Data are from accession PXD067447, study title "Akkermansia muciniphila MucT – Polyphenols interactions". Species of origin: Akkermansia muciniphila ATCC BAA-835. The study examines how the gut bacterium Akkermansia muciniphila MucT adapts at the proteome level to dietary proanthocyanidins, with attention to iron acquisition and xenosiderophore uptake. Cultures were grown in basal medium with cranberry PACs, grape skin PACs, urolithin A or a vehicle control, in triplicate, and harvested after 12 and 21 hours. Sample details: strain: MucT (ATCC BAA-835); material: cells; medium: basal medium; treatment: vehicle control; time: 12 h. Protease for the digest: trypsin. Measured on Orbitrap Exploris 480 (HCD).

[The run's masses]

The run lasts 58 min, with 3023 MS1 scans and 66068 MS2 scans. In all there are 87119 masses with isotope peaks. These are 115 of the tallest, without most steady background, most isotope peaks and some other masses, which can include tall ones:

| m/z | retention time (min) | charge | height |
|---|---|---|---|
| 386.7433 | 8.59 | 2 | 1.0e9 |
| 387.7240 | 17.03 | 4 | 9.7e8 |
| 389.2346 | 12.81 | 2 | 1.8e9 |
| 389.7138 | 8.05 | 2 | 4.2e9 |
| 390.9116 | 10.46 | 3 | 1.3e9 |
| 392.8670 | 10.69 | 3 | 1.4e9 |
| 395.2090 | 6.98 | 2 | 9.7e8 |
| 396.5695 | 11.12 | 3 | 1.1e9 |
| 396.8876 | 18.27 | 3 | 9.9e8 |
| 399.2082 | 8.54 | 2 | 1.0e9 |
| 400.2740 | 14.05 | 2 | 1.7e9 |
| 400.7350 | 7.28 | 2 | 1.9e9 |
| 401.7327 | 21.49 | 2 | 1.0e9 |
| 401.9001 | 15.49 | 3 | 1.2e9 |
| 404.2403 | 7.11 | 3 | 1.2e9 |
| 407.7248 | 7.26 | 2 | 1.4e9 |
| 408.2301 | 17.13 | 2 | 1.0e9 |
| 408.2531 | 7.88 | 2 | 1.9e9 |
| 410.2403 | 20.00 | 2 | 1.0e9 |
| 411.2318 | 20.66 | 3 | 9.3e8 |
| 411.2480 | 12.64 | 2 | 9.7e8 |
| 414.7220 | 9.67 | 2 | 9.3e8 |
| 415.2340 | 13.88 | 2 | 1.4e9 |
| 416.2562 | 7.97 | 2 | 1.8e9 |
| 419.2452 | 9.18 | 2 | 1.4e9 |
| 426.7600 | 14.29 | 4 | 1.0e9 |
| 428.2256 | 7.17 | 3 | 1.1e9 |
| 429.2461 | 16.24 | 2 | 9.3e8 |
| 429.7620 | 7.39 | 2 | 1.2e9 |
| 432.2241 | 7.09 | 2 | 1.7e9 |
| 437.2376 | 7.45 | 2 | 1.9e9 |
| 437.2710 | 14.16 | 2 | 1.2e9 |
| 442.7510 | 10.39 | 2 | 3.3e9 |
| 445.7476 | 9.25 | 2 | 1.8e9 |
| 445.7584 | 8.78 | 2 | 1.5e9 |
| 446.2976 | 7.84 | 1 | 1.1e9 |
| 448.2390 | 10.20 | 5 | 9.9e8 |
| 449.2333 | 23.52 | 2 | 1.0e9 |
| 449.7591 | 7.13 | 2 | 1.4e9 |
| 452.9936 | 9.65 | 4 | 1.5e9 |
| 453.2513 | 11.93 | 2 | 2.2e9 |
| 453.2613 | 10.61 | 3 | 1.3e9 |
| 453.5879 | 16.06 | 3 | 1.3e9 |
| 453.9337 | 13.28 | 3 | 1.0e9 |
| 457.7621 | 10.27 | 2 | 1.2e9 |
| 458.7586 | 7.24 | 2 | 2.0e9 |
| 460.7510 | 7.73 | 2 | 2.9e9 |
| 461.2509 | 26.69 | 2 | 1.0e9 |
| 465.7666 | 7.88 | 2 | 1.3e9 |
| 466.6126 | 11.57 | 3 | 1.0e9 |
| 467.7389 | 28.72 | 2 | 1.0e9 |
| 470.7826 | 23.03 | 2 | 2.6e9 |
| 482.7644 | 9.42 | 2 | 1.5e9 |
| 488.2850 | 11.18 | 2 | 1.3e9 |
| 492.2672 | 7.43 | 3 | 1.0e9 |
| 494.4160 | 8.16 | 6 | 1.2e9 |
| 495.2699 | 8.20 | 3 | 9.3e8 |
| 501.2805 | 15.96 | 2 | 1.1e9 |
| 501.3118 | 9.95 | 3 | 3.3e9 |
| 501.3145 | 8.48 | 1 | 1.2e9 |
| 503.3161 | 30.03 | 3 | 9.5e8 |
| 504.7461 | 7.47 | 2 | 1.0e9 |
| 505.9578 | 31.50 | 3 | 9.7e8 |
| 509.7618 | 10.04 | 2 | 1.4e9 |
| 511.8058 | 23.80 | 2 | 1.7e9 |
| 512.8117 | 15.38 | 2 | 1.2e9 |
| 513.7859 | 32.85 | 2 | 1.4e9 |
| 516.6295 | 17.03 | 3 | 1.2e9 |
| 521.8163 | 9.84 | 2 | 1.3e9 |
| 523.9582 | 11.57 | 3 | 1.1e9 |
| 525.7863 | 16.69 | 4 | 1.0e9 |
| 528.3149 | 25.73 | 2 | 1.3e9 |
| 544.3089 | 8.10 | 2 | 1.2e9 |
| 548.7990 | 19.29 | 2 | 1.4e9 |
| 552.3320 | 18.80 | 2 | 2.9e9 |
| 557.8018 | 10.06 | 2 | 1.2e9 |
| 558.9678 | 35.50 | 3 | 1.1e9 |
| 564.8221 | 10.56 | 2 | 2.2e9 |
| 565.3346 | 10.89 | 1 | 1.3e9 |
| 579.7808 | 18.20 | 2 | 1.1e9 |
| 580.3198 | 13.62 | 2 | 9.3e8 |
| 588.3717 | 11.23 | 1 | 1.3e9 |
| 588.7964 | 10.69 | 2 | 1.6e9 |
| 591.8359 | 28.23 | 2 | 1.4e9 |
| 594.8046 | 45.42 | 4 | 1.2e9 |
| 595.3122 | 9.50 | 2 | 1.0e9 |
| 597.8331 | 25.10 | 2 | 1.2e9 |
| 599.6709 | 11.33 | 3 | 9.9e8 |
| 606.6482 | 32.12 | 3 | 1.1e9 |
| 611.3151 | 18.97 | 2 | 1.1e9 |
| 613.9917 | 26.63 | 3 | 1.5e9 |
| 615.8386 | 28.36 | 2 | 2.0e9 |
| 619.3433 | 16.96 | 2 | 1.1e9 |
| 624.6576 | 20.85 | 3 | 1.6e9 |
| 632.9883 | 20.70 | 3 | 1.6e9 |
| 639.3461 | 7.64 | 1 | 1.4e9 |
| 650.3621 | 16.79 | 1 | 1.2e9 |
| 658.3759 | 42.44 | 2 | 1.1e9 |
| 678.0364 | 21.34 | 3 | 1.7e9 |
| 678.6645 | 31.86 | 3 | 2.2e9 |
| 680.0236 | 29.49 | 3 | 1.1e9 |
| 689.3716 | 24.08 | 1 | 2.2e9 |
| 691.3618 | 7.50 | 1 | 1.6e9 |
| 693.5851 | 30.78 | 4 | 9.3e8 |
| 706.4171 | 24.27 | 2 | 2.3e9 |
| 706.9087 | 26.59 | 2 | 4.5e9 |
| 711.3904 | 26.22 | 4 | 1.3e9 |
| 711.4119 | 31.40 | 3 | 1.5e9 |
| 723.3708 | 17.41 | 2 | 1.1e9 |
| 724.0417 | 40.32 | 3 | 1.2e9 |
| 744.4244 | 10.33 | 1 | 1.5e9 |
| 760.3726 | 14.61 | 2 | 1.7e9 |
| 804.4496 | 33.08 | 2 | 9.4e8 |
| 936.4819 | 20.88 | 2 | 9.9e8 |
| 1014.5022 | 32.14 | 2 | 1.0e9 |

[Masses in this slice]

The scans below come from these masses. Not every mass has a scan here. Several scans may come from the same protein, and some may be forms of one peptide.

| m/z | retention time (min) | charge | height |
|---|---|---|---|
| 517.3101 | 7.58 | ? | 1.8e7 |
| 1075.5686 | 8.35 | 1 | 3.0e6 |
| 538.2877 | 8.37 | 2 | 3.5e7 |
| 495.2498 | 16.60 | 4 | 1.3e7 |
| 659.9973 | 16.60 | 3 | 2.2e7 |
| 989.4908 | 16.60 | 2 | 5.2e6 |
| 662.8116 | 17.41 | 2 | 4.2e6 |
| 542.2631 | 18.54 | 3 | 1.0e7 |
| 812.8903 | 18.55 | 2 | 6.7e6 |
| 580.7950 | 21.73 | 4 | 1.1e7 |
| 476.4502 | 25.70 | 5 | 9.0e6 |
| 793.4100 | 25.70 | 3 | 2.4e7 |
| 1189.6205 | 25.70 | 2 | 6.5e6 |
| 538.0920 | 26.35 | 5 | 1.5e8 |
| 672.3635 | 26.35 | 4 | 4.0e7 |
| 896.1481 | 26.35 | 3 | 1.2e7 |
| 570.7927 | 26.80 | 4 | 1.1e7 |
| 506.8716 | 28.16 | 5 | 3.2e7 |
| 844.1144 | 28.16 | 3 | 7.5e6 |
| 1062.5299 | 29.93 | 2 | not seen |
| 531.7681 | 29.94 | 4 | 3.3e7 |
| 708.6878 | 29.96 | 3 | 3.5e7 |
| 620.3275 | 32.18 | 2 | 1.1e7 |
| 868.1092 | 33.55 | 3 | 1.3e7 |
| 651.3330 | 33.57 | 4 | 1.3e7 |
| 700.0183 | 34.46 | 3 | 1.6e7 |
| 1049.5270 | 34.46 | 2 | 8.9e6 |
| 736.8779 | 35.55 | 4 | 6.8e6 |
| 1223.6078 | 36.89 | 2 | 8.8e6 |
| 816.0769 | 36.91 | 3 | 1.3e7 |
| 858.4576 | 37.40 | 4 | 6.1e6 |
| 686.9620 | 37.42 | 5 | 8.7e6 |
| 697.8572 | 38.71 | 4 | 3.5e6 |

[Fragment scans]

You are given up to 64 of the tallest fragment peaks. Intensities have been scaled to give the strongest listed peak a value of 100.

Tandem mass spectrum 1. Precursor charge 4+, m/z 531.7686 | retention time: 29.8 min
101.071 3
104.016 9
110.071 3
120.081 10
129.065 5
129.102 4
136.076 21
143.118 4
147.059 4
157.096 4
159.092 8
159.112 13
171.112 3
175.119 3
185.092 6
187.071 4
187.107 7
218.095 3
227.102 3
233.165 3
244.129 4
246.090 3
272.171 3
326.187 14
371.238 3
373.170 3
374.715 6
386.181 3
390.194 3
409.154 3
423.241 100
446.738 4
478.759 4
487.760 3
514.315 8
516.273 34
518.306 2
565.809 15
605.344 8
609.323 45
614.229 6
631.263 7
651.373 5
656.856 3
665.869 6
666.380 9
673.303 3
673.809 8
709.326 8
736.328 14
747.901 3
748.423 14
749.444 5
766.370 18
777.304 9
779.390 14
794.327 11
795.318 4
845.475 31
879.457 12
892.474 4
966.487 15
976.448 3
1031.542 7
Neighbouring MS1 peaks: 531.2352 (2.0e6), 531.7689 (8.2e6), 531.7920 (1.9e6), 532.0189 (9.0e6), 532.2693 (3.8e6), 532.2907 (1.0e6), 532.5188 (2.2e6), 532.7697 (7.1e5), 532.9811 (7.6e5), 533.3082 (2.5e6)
Call: AGAWMNYLSVGEPPHGGKPR
Match confidence: very strong
Fragment matches:
101.071  a2
110.071  immonium H
129.065  b2
129.102  int. VG-CO
136.076  immonium Y
157.096  int. VG
159.092  immonium W
159.112  int. SV-CO
175.119  y1
187.071  int. GE
187.107  int. SV
218.095  int. MN-CO
227.102  int. EP
244.129  int. SVG
246.090  int. MN
272.171  y2
326.187  y6^2
373.170  int. SVGE
374.715  y7^2
386.181  b4
409.154  int. MNY
423.241  y8^2
478.759  y9-H2O^2
487.760  y9^2
514.315  y5
516.273  y10^2
565.809  y11^2
609.323  y12^2
614.229  b6-NH3
631.263  b6
651.373  y6
656.856  y13-H2O^2
665.869  y13^2
748.423  y7
777.304  b7-NH3
794.327  b7
845.475  y8
976.448  b9-H2O
1031.542  y10

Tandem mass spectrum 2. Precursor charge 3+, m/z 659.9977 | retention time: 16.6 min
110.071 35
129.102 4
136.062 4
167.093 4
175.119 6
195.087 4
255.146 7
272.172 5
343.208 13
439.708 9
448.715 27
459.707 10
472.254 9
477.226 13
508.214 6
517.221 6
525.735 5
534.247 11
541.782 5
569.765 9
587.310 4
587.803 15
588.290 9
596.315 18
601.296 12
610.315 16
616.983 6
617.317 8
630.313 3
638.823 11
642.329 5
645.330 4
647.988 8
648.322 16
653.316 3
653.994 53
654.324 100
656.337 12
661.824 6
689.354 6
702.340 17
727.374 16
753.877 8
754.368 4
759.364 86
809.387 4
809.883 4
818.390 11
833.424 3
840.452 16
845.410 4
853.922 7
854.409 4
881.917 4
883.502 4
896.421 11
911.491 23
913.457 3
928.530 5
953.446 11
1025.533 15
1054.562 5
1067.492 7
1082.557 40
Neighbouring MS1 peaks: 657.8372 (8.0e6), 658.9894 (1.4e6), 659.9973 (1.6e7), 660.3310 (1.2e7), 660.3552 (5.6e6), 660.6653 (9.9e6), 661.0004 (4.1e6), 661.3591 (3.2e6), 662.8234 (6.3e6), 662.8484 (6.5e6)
Call: EAARLDALANGHGTEEAPR
Match confidence: very strong
Fragment matches:
110.071  immonium H
167.093  int. GH-CO
175.119  y1
195.087  int. GH
255.146  y2-NH3
272.172  y2
343.208  y3
439.708  y8-H2O^2
448.715  y8^2
472.254  y4
477.226  y9^2
525.735  y10-NH3^2
534.247  y10^2
541.782  b11^2
569.765  y11^2
601.296  y5
610.315  b12^2
616.983  y18^3
617.317  y18^3 iso1
630.313  b13-NH3^2
638.823  b13^2
653.316  y13-NH3^2
653.994  p-H2O^3
654.324  p-NH3^3
656.337  b6
661.824  y13^2
689.354  b14^2
702.340  y6
727.374  b7
753.877  b15^2
759.364  y7
809.387  b16-H2O^2
809.883  b16-NH3^2
818.390  b16^2
840.452  b8
853.922  b17^2
883.502  a9
896.421  y8
911.491  b9
953.446  y9
1025.533  b10
1054.562  a11
1067.492  y10
1082.557  b11

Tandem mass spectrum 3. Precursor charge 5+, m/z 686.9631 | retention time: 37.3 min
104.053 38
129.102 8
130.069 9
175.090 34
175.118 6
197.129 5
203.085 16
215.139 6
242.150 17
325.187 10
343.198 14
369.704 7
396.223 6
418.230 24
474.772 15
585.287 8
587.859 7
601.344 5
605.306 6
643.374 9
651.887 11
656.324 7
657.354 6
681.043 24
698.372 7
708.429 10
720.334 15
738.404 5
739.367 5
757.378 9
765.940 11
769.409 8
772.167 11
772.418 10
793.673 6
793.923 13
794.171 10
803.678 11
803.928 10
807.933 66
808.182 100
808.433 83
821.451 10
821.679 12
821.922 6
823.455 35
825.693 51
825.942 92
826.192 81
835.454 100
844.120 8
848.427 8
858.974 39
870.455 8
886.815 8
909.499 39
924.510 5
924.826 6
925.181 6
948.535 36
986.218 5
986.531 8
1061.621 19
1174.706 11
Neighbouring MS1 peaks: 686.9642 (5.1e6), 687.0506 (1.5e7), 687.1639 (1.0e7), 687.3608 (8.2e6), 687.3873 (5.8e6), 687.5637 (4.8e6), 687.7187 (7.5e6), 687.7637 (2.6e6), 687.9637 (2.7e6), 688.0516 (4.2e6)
Call: MAGSGANALKFINDLHDRVKPSFLKDMEAVR
Match confidence: strong
Fragment matches:
104.053  immonium M
175.090  a2
175.118  y1
203.085  b2
605.306  y5
681.043  y17^3
720.334  y6
844.120  y21^3
848.427  y7
886.815  y22^3
924.510  y23^3
986.218  y25^3

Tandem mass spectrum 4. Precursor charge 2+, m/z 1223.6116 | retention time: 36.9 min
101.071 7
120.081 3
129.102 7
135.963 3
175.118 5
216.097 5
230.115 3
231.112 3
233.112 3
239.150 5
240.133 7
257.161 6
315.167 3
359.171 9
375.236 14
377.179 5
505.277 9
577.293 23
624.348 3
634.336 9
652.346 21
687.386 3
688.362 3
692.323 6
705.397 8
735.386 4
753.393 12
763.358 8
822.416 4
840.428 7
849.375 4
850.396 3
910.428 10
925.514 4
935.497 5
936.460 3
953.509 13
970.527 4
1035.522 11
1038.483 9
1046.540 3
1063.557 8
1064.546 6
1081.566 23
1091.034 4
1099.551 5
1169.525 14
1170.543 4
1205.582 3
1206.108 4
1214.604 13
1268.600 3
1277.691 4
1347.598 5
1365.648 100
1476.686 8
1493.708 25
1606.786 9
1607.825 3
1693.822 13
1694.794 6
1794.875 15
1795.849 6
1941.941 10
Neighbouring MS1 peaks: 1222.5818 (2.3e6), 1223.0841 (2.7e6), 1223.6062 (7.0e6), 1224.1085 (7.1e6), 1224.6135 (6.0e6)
Call: FTQKFTSLQPVMQFADSDSLR
Match confidence: very strong
Fragment matches:
101.071  immonium Q
120.081  immonium F
175.118  y1
230.115  int. TQ
231.112  b2-H2O
257.161  int. QK
359.171  b3-H2O
375.236  y3
377.179  b3
505.277  b4
577.293  y5
624.348  a5
634.336  b5-H2O
652.346  b5
692.323  y6
735.386  b6-H2O
753.393  b6
763.358  y7
822.416  b7-H2O
840.428  b7
910.428  y8
925.514  a8
935.497  b8-H2O
953.509  b8
1035.522  y18^2
1038.483  y9
1063.557  b9-H2O
1064.546  b9-NH3
1081.566  b9
1091.034  y19-NH3^2
1099.551  y19^2
1169.525  y10
1214.604  p-H2O^2
1268.600  y11
1277.691  b11
1365.648  y12
1476.686  y13-NH3
1493.708  y13
1606.786  y14
1693.822  y15
1794.875  y16
1941.941  y17

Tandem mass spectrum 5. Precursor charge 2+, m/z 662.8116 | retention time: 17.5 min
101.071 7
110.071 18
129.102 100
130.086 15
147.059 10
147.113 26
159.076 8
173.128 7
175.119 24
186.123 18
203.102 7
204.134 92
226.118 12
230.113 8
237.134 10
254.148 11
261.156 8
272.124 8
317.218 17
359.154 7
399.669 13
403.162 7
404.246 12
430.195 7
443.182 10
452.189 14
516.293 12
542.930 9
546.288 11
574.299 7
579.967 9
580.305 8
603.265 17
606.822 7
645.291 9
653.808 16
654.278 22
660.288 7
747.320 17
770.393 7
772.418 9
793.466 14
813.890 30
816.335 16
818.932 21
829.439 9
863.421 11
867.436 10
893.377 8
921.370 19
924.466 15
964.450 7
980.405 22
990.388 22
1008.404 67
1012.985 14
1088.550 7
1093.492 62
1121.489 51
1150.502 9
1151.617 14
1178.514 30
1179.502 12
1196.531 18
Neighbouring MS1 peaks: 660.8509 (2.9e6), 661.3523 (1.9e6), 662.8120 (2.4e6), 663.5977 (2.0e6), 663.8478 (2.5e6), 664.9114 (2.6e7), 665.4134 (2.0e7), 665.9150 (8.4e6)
Call: RMWEGSC[Propionamide]SIGK
Match confidence: strong
Fragment matches:
129.102  y1-H2O
130.086  y1-NH3
147.113  y1
186.123  y2-H2O
204.134  y2
317.218  y3
404.246  y4
452.189  b7-H2O^2
603.265  b4
653.808  p-H2O^2
660.288  b5
747.320  b6
893.377  a7
921.370  b7
980.405  a8
990.388  b8-H2O
1008.404  b8
1093.492  a9
1121.489  b9
1150.502  y10-H2O
1178.514  b10

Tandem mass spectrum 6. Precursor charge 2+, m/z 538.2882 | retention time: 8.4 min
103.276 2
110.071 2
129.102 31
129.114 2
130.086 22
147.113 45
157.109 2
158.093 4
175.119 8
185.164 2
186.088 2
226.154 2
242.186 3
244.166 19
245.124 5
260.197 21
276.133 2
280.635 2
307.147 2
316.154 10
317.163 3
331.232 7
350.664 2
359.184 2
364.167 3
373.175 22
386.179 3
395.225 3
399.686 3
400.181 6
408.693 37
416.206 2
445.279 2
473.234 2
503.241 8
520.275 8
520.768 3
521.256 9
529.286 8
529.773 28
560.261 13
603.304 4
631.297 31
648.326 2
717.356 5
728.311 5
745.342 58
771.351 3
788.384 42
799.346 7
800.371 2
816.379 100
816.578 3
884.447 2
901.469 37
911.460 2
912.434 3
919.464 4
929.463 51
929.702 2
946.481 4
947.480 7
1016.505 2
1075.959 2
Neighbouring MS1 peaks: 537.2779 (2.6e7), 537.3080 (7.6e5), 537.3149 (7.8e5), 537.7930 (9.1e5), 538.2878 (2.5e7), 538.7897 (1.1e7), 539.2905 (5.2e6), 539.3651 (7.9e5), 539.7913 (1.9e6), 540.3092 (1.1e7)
Call: RMAGSGANALK
Match confidence: very strong
Fragment matches:
129.102  y1-H2O
129.114  a1
130.086  y1-NH3
147.113  y1
158.093  int. AN-CO
186.088  int. AN
242.186  y2-H2O
260.197  y2
280.635  b6^2
307.147  b7-H2O^2
316.154  b7^2
331.232  y3
359.184  b3
364.167  b8-H2O^2
373.175  b8^2
399.686  b9-H2O^2
400.181  b9-NH3^2
408.693  b9^2
416.206  b4
445.279  y4
503.241  b5
529.286  p-H2O^2
529.773  p-NH3^2
560.261  b6
603.304  a7
631.297  b7
728.311  b8-NH3
745.342  b8
788.384  a9
799.346  b9-NH3
816.379  b9
901.469  a10
911.460  b10-H2O
912.434  b10-NH3
919.464  y10
929.463  b10

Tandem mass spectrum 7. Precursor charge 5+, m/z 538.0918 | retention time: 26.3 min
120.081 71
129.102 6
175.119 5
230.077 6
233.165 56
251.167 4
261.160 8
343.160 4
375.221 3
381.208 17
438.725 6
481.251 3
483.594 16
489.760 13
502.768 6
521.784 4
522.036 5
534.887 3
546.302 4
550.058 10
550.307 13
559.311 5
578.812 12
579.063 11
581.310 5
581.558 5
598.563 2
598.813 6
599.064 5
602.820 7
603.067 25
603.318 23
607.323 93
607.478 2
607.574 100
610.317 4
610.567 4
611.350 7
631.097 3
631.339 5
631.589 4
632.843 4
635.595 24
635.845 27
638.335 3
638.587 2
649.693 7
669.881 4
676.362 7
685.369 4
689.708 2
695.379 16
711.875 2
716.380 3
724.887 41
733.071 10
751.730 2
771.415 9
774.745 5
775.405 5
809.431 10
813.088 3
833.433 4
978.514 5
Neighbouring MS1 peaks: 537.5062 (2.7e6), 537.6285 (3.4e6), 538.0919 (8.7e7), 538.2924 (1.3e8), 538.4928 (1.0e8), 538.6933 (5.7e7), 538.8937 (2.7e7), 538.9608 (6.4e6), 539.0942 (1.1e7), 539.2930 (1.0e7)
Call: FINDLHDRVKPSFLKDMEAVRR
Match confidence: very strong
Fragment matches:
120.081  immonium F
175.119  y1
230.077  int. ND
233.165  a2
251.167  y4^2
261.160  b2
343.160  int. IND
381.208  y6^2
438.725  y7^2
483.594  y12^3
502.768  y8^2
550.307  y9-H2O^2
559.311  y9^2
603.318  b5
611.350  y15^3
632.843  y10^2
649.693  y16^3
676.362  y11^2
695.379  y17^3
711.875  b12^2
716.380  y12-NH3^2
724.887  y12^2
733.071  y18^3
771.415  y19^3
809.431  y20^3

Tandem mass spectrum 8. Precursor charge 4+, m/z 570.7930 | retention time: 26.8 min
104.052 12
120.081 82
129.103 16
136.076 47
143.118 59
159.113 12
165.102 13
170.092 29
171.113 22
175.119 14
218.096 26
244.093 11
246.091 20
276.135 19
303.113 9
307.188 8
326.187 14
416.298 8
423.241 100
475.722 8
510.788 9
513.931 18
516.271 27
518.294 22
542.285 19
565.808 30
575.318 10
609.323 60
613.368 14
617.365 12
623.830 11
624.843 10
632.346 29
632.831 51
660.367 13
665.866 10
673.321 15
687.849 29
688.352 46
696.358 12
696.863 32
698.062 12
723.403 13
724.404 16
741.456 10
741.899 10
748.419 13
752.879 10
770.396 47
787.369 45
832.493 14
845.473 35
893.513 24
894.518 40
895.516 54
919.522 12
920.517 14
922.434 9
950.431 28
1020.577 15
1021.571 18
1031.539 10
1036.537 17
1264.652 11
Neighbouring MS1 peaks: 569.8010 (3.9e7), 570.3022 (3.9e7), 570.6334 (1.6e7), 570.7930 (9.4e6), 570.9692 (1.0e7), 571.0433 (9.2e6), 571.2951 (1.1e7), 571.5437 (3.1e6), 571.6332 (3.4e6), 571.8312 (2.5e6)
Relative to scan 1, the neutral mass is about 156.10 Da heavier. Recurring here: that scan's y7, y8, y8^2, y10, y10^2, y11^2, y12^2 and y13^2. Shifted by that mass: that scan's b4 to 542.285 (b5 here), b6 to 787.369 (b7 here), b7 to 950.431 (b8 here).
Call: RAGAWMNYLSVGEPPHGGKPR
Match confidence: very strong
Fragment matches:
104.052  immonium M
136.076  immonium Y
170.092  b4-NH3^2
175.119  y1
326.187  y6^2
423.241  y8^2
475.722  b8^2
516.271  y10^2
542.285  b5
565.808  y11^2
609.323  y12^2
665.866  y13^2
673.321  b6
748.419  y7
787.369  b7
845.473  y8
922.434  a8
950.431  b8
1031.539  y10

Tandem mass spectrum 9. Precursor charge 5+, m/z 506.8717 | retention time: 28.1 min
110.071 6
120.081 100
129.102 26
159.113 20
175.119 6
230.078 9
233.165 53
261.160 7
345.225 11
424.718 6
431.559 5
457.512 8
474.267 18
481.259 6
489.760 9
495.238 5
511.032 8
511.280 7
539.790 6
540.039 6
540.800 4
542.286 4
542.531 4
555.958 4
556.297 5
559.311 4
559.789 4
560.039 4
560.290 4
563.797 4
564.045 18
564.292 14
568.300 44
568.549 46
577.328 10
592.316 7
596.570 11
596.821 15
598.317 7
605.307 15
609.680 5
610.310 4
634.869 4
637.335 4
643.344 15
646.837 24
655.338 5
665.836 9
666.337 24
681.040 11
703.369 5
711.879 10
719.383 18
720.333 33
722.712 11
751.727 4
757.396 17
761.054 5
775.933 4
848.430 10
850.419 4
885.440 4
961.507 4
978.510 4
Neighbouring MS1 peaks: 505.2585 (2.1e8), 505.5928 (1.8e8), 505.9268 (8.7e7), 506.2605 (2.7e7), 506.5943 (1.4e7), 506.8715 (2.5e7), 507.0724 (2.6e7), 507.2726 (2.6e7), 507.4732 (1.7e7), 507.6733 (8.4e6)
Relative to scan 7, this peptide measures about 156.10 Da lighter. Recurring here: that scan's b2, b12^2 and y1. Moved by the same mass, divided by the ion's charge: scan 7's y8^2 to 424.718 (y7^2 here), y9^2 to 481.259 (y8^2 here), y11^2 to 598.317 (y10^2 here), y12^2 to 646.837 (y11^2 here), y12^3 to 431.559 (y11^3 here).
Call: FINDLHDRVKPSFLKDMEAVR
Match confidence: very strong
Fragment matches:
110.071  immonium H
120.081  immonium F
175.119  y1
230.078  int. ND
233.165  a2
261.160  b2
345.225  y3
424.718  y7^2
431.559  y11^3
474.267  y4
481.259  y8^2
559.311  y14^3
598.317  y10^2
605.307  y5
643.344  y16^3
646.837  y11^2
681.040  y17^3
703.369  b12-NH3^2
711.879  b12^2
719.383  y18^3
720.333  y6
757.396  y19^3
848.430  y7
961.507  y8

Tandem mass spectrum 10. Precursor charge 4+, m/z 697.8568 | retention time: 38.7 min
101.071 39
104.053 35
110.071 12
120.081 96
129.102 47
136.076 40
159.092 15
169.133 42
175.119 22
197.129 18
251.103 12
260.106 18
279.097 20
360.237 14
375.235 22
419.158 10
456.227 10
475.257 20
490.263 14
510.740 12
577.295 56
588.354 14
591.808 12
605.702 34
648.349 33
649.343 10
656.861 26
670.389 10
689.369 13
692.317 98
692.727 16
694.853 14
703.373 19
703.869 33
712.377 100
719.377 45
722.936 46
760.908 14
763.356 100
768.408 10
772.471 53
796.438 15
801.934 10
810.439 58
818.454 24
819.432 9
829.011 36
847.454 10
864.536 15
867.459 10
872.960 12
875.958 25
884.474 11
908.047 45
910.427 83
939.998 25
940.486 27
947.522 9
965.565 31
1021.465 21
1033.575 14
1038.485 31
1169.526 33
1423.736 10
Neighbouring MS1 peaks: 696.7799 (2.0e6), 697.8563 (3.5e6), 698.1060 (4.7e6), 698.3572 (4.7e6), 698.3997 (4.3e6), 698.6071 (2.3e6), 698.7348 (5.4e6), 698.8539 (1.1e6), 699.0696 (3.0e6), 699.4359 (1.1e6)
Compared with scan 4, the neutral mass is about 342.19 Da heavier. Recurring here: scan 4's y1, y3, y5, y6, y7, y8, y9 and y10. Moved by the same mass: that scan's b4 to 847.454 (b6 here).
Call: WRFTQKFTSLQPVMQFADSDSLR
Match confidence: very strong
Fragment matches:
101.071  immonium Q
104.053  immonium M
120.081  immonium F
159.092  immonium W
169.133  int. PV-CO
175.119  y1
197.129  int. PV
260.106  int. MQ
375.235  y3
456.227  int. QPVM
475.257  b11^3
510.740  y9-H2O^2
577.295  y5
591.808  b9^2
648.349  b10^2
692.317  y6
703.373  b11-H2O^2
703.869  b11-NH3^2
712.377  b11^2
760.908  b12^2
763.356  y7
810.439  b13^2
847.454  b6
875.958  b14^2
910.427  y8
1021.465  y9-NH3
1038.485  y9
1169.526  y10

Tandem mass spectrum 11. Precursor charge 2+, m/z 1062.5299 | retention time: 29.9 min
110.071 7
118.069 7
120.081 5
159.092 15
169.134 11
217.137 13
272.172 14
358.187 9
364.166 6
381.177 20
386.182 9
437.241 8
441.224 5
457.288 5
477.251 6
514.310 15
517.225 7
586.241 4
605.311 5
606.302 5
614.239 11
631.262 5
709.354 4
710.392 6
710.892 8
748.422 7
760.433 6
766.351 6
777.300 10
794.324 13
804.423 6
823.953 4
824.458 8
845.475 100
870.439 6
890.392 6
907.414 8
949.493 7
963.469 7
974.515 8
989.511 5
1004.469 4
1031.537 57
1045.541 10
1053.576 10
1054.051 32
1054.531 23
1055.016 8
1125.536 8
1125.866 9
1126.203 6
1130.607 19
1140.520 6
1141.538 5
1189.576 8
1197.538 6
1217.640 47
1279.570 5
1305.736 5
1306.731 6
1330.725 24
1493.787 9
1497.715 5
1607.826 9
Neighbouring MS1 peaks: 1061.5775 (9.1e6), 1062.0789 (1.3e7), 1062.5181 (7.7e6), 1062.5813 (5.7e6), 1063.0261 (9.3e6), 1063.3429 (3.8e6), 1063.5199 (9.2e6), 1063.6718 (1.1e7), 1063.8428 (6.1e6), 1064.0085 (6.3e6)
The same neutral mass as scan 1, in a different charge state and at about the same time. Shared peaks include that scan's b4, b6, b7, y2, y5, y7, y8 and y10.
Call: AGAWMNYLSVGEPPHGGKPR
Match confidence: very strong
Fragment matches:
110.071  immonium H
159.092  immonium W
272.172  y2
358.187  a4
381.177  int. GEPP
386.182  b4
457.288  y4
514.310  y5
517.225  b5
614.239  b6-NH3
631.262  b6
748.422  y7
777.300  b7-NH3
794.324  b7
804.423  y15^2
845.475  y8
890.392  b8-NH3
907.414  b8
974.515  y9
1031.537  y10
1130.607  y11
1217.640  y12
1279.570  b12
1330.725  y13
1493.787  y14
1607.826  y15

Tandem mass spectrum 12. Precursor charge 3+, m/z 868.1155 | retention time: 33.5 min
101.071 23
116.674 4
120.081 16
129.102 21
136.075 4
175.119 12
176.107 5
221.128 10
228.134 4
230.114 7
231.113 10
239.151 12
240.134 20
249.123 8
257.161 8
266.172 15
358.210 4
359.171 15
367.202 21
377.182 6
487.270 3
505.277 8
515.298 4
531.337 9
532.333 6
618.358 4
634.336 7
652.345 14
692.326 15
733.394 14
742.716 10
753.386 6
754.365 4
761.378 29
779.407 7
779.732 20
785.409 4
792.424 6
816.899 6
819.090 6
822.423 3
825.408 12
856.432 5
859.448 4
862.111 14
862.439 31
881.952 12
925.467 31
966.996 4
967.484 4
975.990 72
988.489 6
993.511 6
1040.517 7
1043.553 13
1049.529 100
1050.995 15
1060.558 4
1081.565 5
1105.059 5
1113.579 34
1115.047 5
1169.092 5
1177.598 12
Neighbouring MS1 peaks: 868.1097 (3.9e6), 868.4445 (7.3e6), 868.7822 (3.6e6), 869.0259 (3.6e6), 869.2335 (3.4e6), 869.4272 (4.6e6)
Compared with scan 4, this peptide measures about 156.12 Da heavier. Shared peaks include that scan's b3, b4, b5, b6, b9 and y1. Shifted by that mass, divided by the ion's charge: scan 4's y5 to 733.394 (y6 here), y18^2 to 1113.579 (y19^2 here), y19^2 to 1177.598 (y20^2 here).
Call: FTQKFTSLQPVMQFADSDSLRR
Match confidence: strong
Fragment matches:
101.071  immonium Q
120.081  immonium F
175.119  y1
221.128  a2
230.114  int. TQ
231.113  b2-H2O
249.123  b2
257.161  int. QK
266.172  y4^2
358.210  int. TQK
359.171  b3-H2O
367.202  y6^2
377.182  b3
487.270  b4-H2O
505.277  b4
531.337  y4
634.336  b5-H2O
652.345  b5
733.394  y6
742.716  y19^3
753.386  b6
761.378  y13^2
816.899  y14-NH3^2
819.090  y21^3
822.423  b7-H2O
825.408  y14^2
862.111  p-H2O^3
862.439  p-NH3^3
881.952  y15^2
925.467  y16^2
967.484  y17-NH3^2
975.990  y17^2
1040.517  y18-H2O^2
1049.529  y18^2
1081.565  b9
1105.059  y19-NH3^2
1113.579  y19^2
1169.092  y20-NH3^2
1177.598  y20^2

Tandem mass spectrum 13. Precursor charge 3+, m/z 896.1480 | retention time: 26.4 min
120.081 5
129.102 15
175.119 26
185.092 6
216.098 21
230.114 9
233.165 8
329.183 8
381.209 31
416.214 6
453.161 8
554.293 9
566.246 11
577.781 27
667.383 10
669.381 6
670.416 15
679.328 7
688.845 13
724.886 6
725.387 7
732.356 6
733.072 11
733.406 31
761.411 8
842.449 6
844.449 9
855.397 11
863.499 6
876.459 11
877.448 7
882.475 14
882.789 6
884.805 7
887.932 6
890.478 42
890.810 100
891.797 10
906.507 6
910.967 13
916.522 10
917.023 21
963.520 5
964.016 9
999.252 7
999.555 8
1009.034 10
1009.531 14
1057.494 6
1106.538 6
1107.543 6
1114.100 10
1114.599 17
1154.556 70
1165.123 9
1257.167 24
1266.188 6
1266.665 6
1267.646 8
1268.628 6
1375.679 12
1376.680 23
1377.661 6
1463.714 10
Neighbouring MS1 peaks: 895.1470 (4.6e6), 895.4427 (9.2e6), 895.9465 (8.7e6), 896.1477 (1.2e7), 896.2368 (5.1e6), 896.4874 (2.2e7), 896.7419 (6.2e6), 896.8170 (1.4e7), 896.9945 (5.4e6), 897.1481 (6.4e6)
The same neutral mass as scan 7, in a different charge state and at about the same time. Recurring here: scan 7's y1, y6^2 and y12^2.
Call: FINDLHDRVKPSFLKDMEAVRR
Match confidence: weak
Fragment matches:
120.081  immonium F
175.119  y1
233.165  a2
381.209  y6^2
724.886  y12^2
725.387  y12^2 iso1
761.411  y6
855.397  b7
890.478  p-NH3^3
890.810  p-NH3^3 iso1
916.522  y15^2
917.023  y15^2 iso1
963.520  b16^2
964.016  b16^2 iso1

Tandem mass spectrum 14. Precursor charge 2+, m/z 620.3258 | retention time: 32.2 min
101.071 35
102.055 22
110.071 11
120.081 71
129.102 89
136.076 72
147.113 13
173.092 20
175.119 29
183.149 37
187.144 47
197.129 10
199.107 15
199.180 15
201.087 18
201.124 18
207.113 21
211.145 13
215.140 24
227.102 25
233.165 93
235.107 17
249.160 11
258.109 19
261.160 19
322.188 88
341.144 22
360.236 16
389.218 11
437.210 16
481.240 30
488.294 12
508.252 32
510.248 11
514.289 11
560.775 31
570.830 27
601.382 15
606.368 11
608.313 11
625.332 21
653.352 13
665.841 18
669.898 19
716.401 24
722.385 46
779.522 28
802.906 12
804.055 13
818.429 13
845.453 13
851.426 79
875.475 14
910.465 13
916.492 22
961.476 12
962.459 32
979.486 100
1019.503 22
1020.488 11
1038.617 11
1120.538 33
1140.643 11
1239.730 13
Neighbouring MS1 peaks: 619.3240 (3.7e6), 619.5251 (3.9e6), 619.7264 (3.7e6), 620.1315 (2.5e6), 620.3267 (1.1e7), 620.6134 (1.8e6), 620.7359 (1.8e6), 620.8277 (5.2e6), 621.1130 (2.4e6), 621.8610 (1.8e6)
Call: FIQETLADFR
Match confidence: very strong
Fragment matches:
101.071  immonium Q
102.055  immonium E
120.081  immonium F
175.119  y1
233.165  a2
261.160  b2
322.188  y2
389.218  b3
437.210  y3
481.240  y8-H2O^2
508.252  y4
722.385  y6
851.426  y7
961.476  y8-H2O
962.459  y8-NH3
979.486  y8

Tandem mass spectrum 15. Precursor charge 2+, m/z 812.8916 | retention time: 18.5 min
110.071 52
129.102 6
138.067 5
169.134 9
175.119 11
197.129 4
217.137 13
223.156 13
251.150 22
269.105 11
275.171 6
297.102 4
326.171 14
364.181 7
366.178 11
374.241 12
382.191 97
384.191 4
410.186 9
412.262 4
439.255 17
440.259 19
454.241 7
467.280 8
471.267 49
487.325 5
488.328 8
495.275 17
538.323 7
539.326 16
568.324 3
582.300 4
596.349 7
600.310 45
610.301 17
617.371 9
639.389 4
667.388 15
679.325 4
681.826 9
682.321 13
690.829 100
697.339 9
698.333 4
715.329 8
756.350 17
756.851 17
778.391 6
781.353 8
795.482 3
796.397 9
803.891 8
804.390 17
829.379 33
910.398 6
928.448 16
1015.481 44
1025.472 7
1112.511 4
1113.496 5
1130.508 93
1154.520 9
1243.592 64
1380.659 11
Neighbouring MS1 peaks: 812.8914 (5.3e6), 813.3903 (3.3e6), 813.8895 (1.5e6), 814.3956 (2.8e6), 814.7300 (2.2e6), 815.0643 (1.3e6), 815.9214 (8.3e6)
Call: IMHLDSVNDEPAQR
Match confidence: very strong
Fragment matches:
110.071  immonium H
175.119  y1
217.137  a2
223.156  int. HL-CO
251.150  int. HL
269.105  int. MH
364.181  b3-H2O
366.178  int. HLD
382.191  b3
454.241  y4-NH3
467.280  a4
471.267  y4
495.275  b4
582.300  y5-H2O
600.310  y5
610.301  b5
679.325  b6-H2O
681.826  y12-H2O^2
682.321  y12-NH3^2
690.829  y12^2
697.339  b6
756.350  y13^2
756.851  y13^2 iso1
778.391  b7-H2O
796.397  b7
803.891  p-H2O^2
829.379  y7
928.448  y8
1015.481  y9
1025.472  b9
1130.508  y10
1154.520  b10
1243.592  y11
1380.659  y12

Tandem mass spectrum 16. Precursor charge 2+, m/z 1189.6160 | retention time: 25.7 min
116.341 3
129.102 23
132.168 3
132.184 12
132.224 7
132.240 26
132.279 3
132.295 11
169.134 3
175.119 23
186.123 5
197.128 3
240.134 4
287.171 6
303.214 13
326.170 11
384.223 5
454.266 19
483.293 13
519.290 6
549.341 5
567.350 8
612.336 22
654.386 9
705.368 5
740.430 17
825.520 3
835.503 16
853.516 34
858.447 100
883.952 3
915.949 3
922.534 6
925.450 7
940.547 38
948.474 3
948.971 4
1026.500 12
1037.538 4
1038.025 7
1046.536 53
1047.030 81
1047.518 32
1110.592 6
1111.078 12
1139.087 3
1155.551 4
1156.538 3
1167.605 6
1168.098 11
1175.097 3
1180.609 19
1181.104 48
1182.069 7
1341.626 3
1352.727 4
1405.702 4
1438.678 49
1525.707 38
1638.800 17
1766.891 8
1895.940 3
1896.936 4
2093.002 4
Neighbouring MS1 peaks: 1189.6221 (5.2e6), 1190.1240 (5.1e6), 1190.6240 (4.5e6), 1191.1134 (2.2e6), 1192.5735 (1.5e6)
Call: TGKPVEKLSPWETGYWSEKR
Match confidence: very strong
Fragment matches:
169.134  int. PV-CO
175.119  y1
186.123  int. GK
197.128  int. PV
287.171  b3
303.214  y2
326.170  int. PVE
384.223  b4
454.266  int. KPVE
483.293  b5
519.290  y4
567.350  int. PVEKL
612.336  b6
654.386  int. PVEKLS
705.368  y5
740.430  b7
825.520  a8
835.503  b8-H2O
853.516  b8
883.952  y14^2
922.534  b9-H2O
925.450  y7
940.547  b9
948.474  y15^2
948.971  y15^2 iso1
1026.500  y8
1038.025  y17-NH3^2
1046.536  y17^2
1047.030  y17^2 iso1
1110.592  y18^2
1139.087  y19^2
1155.551  y9
1180.609  p-H2O^2
1181.104  p-NH3^2
1341.626  y10
1352.727  b12
1438.678  y11
1525.707  y12
1638.800  y13
1766.891  y14
1895.940  y15
1896.936  y15 iso1

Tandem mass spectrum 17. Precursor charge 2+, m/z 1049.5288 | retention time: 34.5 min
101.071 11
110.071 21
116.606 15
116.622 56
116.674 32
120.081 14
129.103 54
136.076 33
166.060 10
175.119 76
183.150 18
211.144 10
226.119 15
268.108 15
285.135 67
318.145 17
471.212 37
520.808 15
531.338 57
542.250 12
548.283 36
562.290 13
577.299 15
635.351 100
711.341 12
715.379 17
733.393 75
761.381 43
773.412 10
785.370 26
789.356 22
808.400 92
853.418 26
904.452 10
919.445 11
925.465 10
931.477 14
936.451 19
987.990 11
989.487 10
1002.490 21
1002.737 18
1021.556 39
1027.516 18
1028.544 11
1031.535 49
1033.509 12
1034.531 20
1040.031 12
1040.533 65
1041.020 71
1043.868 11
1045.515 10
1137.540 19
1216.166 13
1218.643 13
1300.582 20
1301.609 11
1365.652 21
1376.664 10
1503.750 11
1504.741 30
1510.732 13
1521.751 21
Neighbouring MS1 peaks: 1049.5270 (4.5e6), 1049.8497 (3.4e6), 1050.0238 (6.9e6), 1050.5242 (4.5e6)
Relative to scan 12, this peptide measures about 504.28 Da lighter. Shared peaks include that scan's y1, y4, y6, y13^2 and y16^2.
Call: FTSLQPVMQFADSDSLRR
Match confidence: strong
Fragment matches:
101.071  immonium Q
120.081  immonium F
175.119  y1
318.145  b3-H2O
531.338  y4
577.299  b5
715.379  y6-H2O
733.393  y6
761.381  y13^2
773.412  b7
904.452  b8
919.445  y8
925.465  y16^2
1040.533  p-H2O^2
1041.020  p-NH3^2
1365.652  b12
1503.750  y13-H2O
1504.741  y13-NH3
1521.751  y13

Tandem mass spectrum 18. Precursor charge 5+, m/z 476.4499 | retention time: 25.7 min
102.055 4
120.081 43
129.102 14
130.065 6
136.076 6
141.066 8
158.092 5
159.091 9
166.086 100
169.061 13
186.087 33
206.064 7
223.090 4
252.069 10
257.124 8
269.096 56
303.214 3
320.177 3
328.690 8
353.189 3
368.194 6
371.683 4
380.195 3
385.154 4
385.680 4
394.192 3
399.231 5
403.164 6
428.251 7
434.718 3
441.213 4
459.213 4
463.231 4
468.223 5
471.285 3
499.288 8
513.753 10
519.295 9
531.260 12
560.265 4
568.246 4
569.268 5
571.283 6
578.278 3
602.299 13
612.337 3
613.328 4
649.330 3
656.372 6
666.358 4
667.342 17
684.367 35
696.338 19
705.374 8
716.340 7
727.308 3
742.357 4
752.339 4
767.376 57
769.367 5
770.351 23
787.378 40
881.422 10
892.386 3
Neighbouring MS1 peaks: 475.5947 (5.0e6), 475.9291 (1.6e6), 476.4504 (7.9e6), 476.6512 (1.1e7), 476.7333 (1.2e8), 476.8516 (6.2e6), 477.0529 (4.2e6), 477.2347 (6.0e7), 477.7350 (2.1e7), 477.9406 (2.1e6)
The same neutral mass as scan 16, in a different charge state and at about the same time. The peaks in common include that scan's b6, y2, y4 and y5.
Call: TGKPVEKLSPWETGYWSEKR
Match confidence: strong
Fragment matches:
102.055  immonium E
136.076  immonium Y
141.066  b2-H2O
158.092  y1-NH3
159.091  immonium W
303.214  y2
353.189  y5^2
434.718  y6^2
463.231  y7^2
513.753  y8^2
519.295  y4
569.268  y9-H2O^2
578.278  y9^2
612.337  b6
705.374  y5
Likely also present: ANAKEGLCF, charge 2, m/z 476.73; its peaks: y1 166.086, b2 186.087, b3 257.124, y2 269.096, y5 568.246, b6 571.283, b7 684.367, y6 696.338, y7 767.376, b8 787.378, y8 881.422

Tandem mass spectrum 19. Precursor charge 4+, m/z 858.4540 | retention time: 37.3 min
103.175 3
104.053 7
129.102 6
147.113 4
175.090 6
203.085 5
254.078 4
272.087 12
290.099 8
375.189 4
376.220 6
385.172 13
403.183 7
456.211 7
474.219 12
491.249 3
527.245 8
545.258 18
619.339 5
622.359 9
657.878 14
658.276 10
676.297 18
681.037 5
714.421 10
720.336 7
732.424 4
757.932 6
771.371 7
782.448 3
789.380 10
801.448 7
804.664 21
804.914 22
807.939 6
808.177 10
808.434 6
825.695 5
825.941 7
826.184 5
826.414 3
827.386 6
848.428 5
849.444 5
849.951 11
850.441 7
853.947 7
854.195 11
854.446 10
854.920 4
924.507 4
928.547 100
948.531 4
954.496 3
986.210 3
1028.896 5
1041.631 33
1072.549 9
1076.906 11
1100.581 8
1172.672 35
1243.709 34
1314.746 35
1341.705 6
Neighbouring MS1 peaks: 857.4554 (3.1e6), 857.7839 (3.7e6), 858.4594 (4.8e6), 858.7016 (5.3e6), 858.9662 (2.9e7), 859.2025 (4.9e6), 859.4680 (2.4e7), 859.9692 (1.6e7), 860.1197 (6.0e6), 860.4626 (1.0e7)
The same neutral mass as scan 3, in a different charge state and at about the same time. Recurring here: that scan's b2, y6, y7, y17^3, y23^3 and y25^3.
Call: MAGSGANALKFINDLHDRVKPSFLKDMEAVR
Match confidence: strong
Fragment matches:
104.053  immonium M
175.090  a2
203.085  b2
681.037  y17^3
720.336  y6
825.695  y30^4
825.941  y30^4 iso1
848.428  y7
853.947  p-H2O^4
854.195  p-NH3^4
854.446  p-NH3^4 iso1
924.507  y23^3
986.210  y25^3
1028.896  y27^3
1076.906  y29^3
1100.581  y30^3
Likely also present: DSSIAAMLPVLKDASAK, charge 2, m/z 858.97; its peaks: y1 147.113, b3 290.099, y4 376.220, b4 403.183, b5 474.219, y5 491.249, b6 545.258, y6 619.339, b7 676.297, y7 732.424, b8 789.380, y9 928.547, y10 1041.631, y11 1172.672, y12 1243.709, y13 1314.746, b13 1341.705

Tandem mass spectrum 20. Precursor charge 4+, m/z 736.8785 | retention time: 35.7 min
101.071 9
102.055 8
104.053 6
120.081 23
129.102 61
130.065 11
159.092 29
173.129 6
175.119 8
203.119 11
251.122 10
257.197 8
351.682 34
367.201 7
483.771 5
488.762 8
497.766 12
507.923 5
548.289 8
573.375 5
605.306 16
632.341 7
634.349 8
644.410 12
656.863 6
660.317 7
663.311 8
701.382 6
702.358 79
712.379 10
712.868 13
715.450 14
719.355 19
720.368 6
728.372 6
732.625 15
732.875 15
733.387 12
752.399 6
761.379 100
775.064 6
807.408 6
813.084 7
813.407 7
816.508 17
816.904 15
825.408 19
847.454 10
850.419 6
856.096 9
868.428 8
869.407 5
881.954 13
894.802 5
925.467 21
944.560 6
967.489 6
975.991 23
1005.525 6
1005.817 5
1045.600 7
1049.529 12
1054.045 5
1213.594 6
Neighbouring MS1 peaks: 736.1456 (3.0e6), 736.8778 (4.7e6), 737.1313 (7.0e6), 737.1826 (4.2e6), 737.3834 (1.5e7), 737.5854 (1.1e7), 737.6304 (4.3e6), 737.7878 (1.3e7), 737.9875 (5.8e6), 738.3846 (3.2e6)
Relative to scan 10, the neutral mass is about 156.09 Da heavier. Recurring here: that scan's b6, b11^2 and y1. Shifted by that mass: scan 10's y5 to 733.387 (y6 here).
Call: WRFTQKFTSLQPVMQFADSDSLRR
Match confidence: strong
Fragment matches:
101.071  immonium Q
104.053  immonium M
120.081  immonium F
159.092  immonium W
175.119  y1
367.201  y6^2
488.762  b7-H2O^2
497.766  b7^2
507.923  y13^3
548.289  b8^2
663.311  y11^2
712.379  b11^2
719.355  b5
732.625  p-NH3^4
732.875  p-NH3^4 iso1
733.387  y6
752.399  b12-NH3^2
761.379  y13^2
816.904  y14-NH3^2
825.408  y14^2
847.454  b6
881.954  y15^2
925.467  y16^2
967.489  y17-NH3^2
975.991  y17^2
1049.529  y18^2

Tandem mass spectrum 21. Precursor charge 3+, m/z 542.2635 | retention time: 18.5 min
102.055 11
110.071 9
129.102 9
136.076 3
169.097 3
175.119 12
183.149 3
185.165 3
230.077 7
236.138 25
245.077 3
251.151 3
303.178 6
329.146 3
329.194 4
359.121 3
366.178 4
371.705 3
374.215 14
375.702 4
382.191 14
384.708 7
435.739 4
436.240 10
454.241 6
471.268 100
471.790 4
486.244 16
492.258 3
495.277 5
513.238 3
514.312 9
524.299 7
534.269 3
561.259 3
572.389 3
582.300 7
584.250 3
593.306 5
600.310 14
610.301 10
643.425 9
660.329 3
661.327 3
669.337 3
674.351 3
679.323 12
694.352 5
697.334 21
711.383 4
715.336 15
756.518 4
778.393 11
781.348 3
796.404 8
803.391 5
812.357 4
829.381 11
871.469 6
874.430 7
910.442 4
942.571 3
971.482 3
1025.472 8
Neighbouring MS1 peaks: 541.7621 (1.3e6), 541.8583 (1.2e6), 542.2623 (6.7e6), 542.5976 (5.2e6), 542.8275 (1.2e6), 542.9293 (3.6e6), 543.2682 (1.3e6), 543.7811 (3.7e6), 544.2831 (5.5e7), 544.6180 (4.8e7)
The same neutral mass as scan 15, at another charge and at about the same time. Recurring here: scan 15's b5, b6, b7, b9, y1, y4, y5 and y7.
Call: IMHLDSVNDEPAQR
Match confidence: very strong
Fragment matches:
102.055  immonium E
110.071  immonium H
169.097  int. PA
175.119  y1
230.077  int. ND
236.138  y4^2
245.077  int. DE
251.151  int. HL
303.178  y2
359.121  int. NDE
366.178  int. HLD
374.215  y3
382.191  b3
454.241  y4-NH3
471.268  y4
495.277  b4
513.238  b9^2
582.300  y5-H2O
600.310  y5
610.301  b5
669.337  a6
679.323  b6-H2O
697.334  b6
715.336  y6
778.393  b7-H2O
796.404  b7
812.357  y7-NH3
829.381  y7
910.442  b8
1025.472  b9
Likely also present: AAGEIAGLKVR, charge 2, m/z 542.83; its peaks: b4 329.146, y5 572.389, y6 643.425, y9 942.571

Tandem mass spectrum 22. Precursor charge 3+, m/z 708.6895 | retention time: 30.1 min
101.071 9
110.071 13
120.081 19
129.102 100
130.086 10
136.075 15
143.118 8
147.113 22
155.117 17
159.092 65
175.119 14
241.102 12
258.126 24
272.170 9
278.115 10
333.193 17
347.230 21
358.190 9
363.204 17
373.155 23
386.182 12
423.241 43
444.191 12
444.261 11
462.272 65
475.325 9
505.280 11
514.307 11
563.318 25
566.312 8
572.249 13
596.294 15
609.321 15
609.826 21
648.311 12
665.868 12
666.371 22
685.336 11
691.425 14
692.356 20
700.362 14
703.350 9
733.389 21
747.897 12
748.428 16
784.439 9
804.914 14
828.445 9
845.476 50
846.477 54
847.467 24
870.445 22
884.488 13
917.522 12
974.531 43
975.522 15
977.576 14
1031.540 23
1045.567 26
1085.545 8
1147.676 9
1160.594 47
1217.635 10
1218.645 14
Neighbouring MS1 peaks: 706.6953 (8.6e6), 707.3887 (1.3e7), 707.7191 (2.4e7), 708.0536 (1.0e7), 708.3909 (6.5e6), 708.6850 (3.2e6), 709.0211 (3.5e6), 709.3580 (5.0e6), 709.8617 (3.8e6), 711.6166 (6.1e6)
The same neutral mass as scan 1, in a different charge state and at about the same time. Recurring here: scan 1's y2, y5, y7, y8, y8^2, y10, y12^2 and y13^2.
Call: AGAWMNYLSVGEPPHGGKPR
Match confidence: very strong
Fragment matches:
101.071  a2
110.071  immonium H
136.075  immonium Y
159.092  immonium W
175.119  y1
272.170  y2
358.190  a4
386.182  b4
423.241  y8^2
514.307  y5
609.321  y12^2
609.826  y12^2 iso1
665.868  y13^2
748.428  y7
828.445  y8-NH3
845.476  y8
846.477  y8 iso1
974.531  y9
1031.540  y10
1217.635  y12
1218.645  y12 iso1

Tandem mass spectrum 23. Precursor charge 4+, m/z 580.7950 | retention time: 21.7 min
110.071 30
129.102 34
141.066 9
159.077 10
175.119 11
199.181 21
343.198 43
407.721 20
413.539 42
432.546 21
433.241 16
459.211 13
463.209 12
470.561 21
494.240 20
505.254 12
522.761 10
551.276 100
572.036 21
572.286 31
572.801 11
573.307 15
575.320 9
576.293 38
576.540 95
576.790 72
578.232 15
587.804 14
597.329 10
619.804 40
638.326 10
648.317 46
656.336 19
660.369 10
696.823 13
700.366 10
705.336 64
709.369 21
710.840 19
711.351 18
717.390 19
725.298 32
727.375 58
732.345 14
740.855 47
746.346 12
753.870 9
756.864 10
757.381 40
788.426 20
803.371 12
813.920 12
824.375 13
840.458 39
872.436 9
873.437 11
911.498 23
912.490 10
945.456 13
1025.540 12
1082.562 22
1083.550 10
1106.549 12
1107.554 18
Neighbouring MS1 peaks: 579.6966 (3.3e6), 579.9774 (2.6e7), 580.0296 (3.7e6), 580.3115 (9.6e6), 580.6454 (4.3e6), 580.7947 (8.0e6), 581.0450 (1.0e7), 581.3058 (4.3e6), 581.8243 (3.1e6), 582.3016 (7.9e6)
Compared with scan 2, the neutral mass is about 342.18 Da heavier. The peaks in common include that scan's b6, b7, b8, b9, b10, b11, b15^2 and y1. Shifted by that mass, divided by the ion's charge: that scan's y8^2 to 619.804 (y10^2 here), y9^2 to 648.317 (y11^2 here), y10^2 to 705.336 (y12^2 here), y11^2 to 740.855 (y13^2 here).
Call: EAARLDALANGHGTEEAPRWR
Match confidence: very strong
Fragment matches:
110.071  immonium H
141.066  int. GT-H2O
159.077  int. GT
175.119  y1
343.198  y5^2
407.721  y6^2
413.539  y10^3
432.546  y11^3
470.561  y12^3
494.240  y13^3
522.761  y8^2
551.276  y9^2
576.293  p-H2O^4
576.540  p-NH3^4
576.790  p-NH3^4 iso1
597.329  y4-NH3
619.804  y10^2
638.326  b6-H2O
648.317  y11^2
656.336  b6
696.823  y12-NH3^2
705.336  y12^2
709.369  b7-H2O
727.375  b7
732.345  y13-NH3^2
740.855  y13^2
753.870  b15^2
840.458  b8
911.498  b9
1025.540  b10
1082.562  b11

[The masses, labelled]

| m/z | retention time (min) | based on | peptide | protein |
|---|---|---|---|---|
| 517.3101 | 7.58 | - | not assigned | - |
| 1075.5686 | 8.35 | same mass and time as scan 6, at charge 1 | RMAGSGANALK | oligopeptidase A (B2UPU6) |
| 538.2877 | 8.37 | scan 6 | RMAGSGANALK | oligopeptidase A (B2UPU6) |
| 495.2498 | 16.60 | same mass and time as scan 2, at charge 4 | EAARLDALANGHGTEEAPR | oligopeptidase A (B2UPU6) |
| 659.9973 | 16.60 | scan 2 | EAARLDALANGHGTEEAPR | oligopeptidase A (B2UPU6) |
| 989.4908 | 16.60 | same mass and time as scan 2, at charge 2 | EAARLDALANGHGTEEAPR | oligopeptidase A (B2UPU6) |
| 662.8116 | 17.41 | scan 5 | RMWEGSC[Propionamide]SIGK | oligopeptidase A (B2UPU6) |
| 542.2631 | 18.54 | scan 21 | IMHLDSVNDEPAQR | oligopeptidase A (B2UPU6) |
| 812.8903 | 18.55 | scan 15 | IMHLDSVNDEPAQR | oligopeptidase A (B2UPU6) |
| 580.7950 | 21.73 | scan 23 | EAARLDALANGHGTEEAPRWR | oligopeptidase A (B2UPU6) |
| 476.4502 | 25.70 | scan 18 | TGKPVEKLSPWETGYWSEKR | oligopeptidase A (B2UPU6) |
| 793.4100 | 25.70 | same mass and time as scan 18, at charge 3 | TGKPVEKLSPWETGYWSEKR | oligopeptidase A (B2UPU6) |
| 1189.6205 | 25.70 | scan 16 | TGKPVEKLSPWETGYWSEKR | oligopeptidase A (B2UPU6) |
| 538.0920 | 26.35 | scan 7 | FINDLHDRVKPSFLKDMEAVRR | oligopeptidase A (B2UPU6) |
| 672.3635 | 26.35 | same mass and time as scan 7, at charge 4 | FINDLHDRVKPSFLKDMEAVRR | oligopeptidase A (B2UPU6) |
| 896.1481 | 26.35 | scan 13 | FINDLHDRVKPSFLKDMEAVRR (uncertain) | oligopeptidase A (B2UPU6), if the peptide is right |
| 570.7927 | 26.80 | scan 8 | RAGAWMNYLSVGEPPHGGKPR | oligopeptidase A (B2UPU6) |
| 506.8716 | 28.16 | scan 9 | FINDLHDRVKPSFLKDMEAVR | oligopeptidase A (B2UPU6) |
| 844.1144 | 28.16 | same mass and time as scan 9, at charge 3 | FINDLHDRVKPSFLKDMEAVR | oligopeptidase A (B2UPU6) |
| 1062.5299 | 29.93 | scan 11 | AGAWMNYLSVGEPPHGGKPR | oligopeptidase A (B2UPU6) |
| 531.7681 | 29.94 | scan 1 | AGAWMNYLSVGEPPHGGKPR | oligopeptidase A (B2UPU6) |
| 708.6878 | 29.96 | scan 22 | AGAWMNYLSVGEPPHGGKPR | oligopeptidase A (B2UPU6) |
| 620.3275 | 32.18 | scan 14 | FIQETLADFR | oligopeptidase A (B2UPU6) |
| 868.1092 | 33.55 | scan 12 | FTQKFTSLQPVMQFADSDSLRR | oligopeptidase A (B2UPU6) |
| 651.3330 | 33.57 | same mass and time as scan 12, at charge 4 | FTQKFTSLQPVMQFADSDSLRR | oligopeptidase A (B2UPU6) |
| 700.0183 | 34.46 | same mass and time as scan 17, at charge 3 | FTSLQPVMQFADSDSLRR | oligopeptidase A (B2UPU6) |
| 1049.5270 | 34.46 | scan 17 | FTSLQPVMQFADSDSLRR | oligopeptidase A (B2UPU6) |
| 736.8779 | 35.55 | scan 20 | WRFTQKFTSLQPVMQFADSDSLRR | oligopeptidase A (B2UPU6) |
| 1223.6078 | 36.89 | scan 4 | FTQKFTSLQPVMQFADSDSLR | oligopeptidase A (B2UPU6) |
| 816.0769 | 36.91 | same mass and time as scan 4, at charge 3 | FTQKFTSLQPVMQFADSDSLR | oligopeptidase A (B2UPU6) |
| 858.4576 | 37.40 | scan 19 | MAGSGANALKFINDLHDRVKPSFLKDMEAVR | oligopeptidase A (B2UPU6) |
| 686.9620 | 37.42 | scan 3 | MAGSGANALKFINDLHDRVKPSFLKDMEAVR | oligopeptidase A (B2UPU6) |
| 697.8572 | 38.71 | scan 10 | WRFTQKFTSLQPVMQFADSDSLR | oligopeptidase A (B2UPU6) |

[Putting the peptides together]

- Scans 1, 2, 3, 4, 5, 6, 7, 8, 9, 10, 11, 12, 14, 15, 16, 17, 18, 19, 20, 21, 22 and 23: 17 peptides of oligopeptidase A (Amuc_2167, B2UPU6). These scans cover residues 71-84, 130-139, 197-250, 287-319, 325-344 and 437-457 of its 700 residues. Scan 13 may belong here too.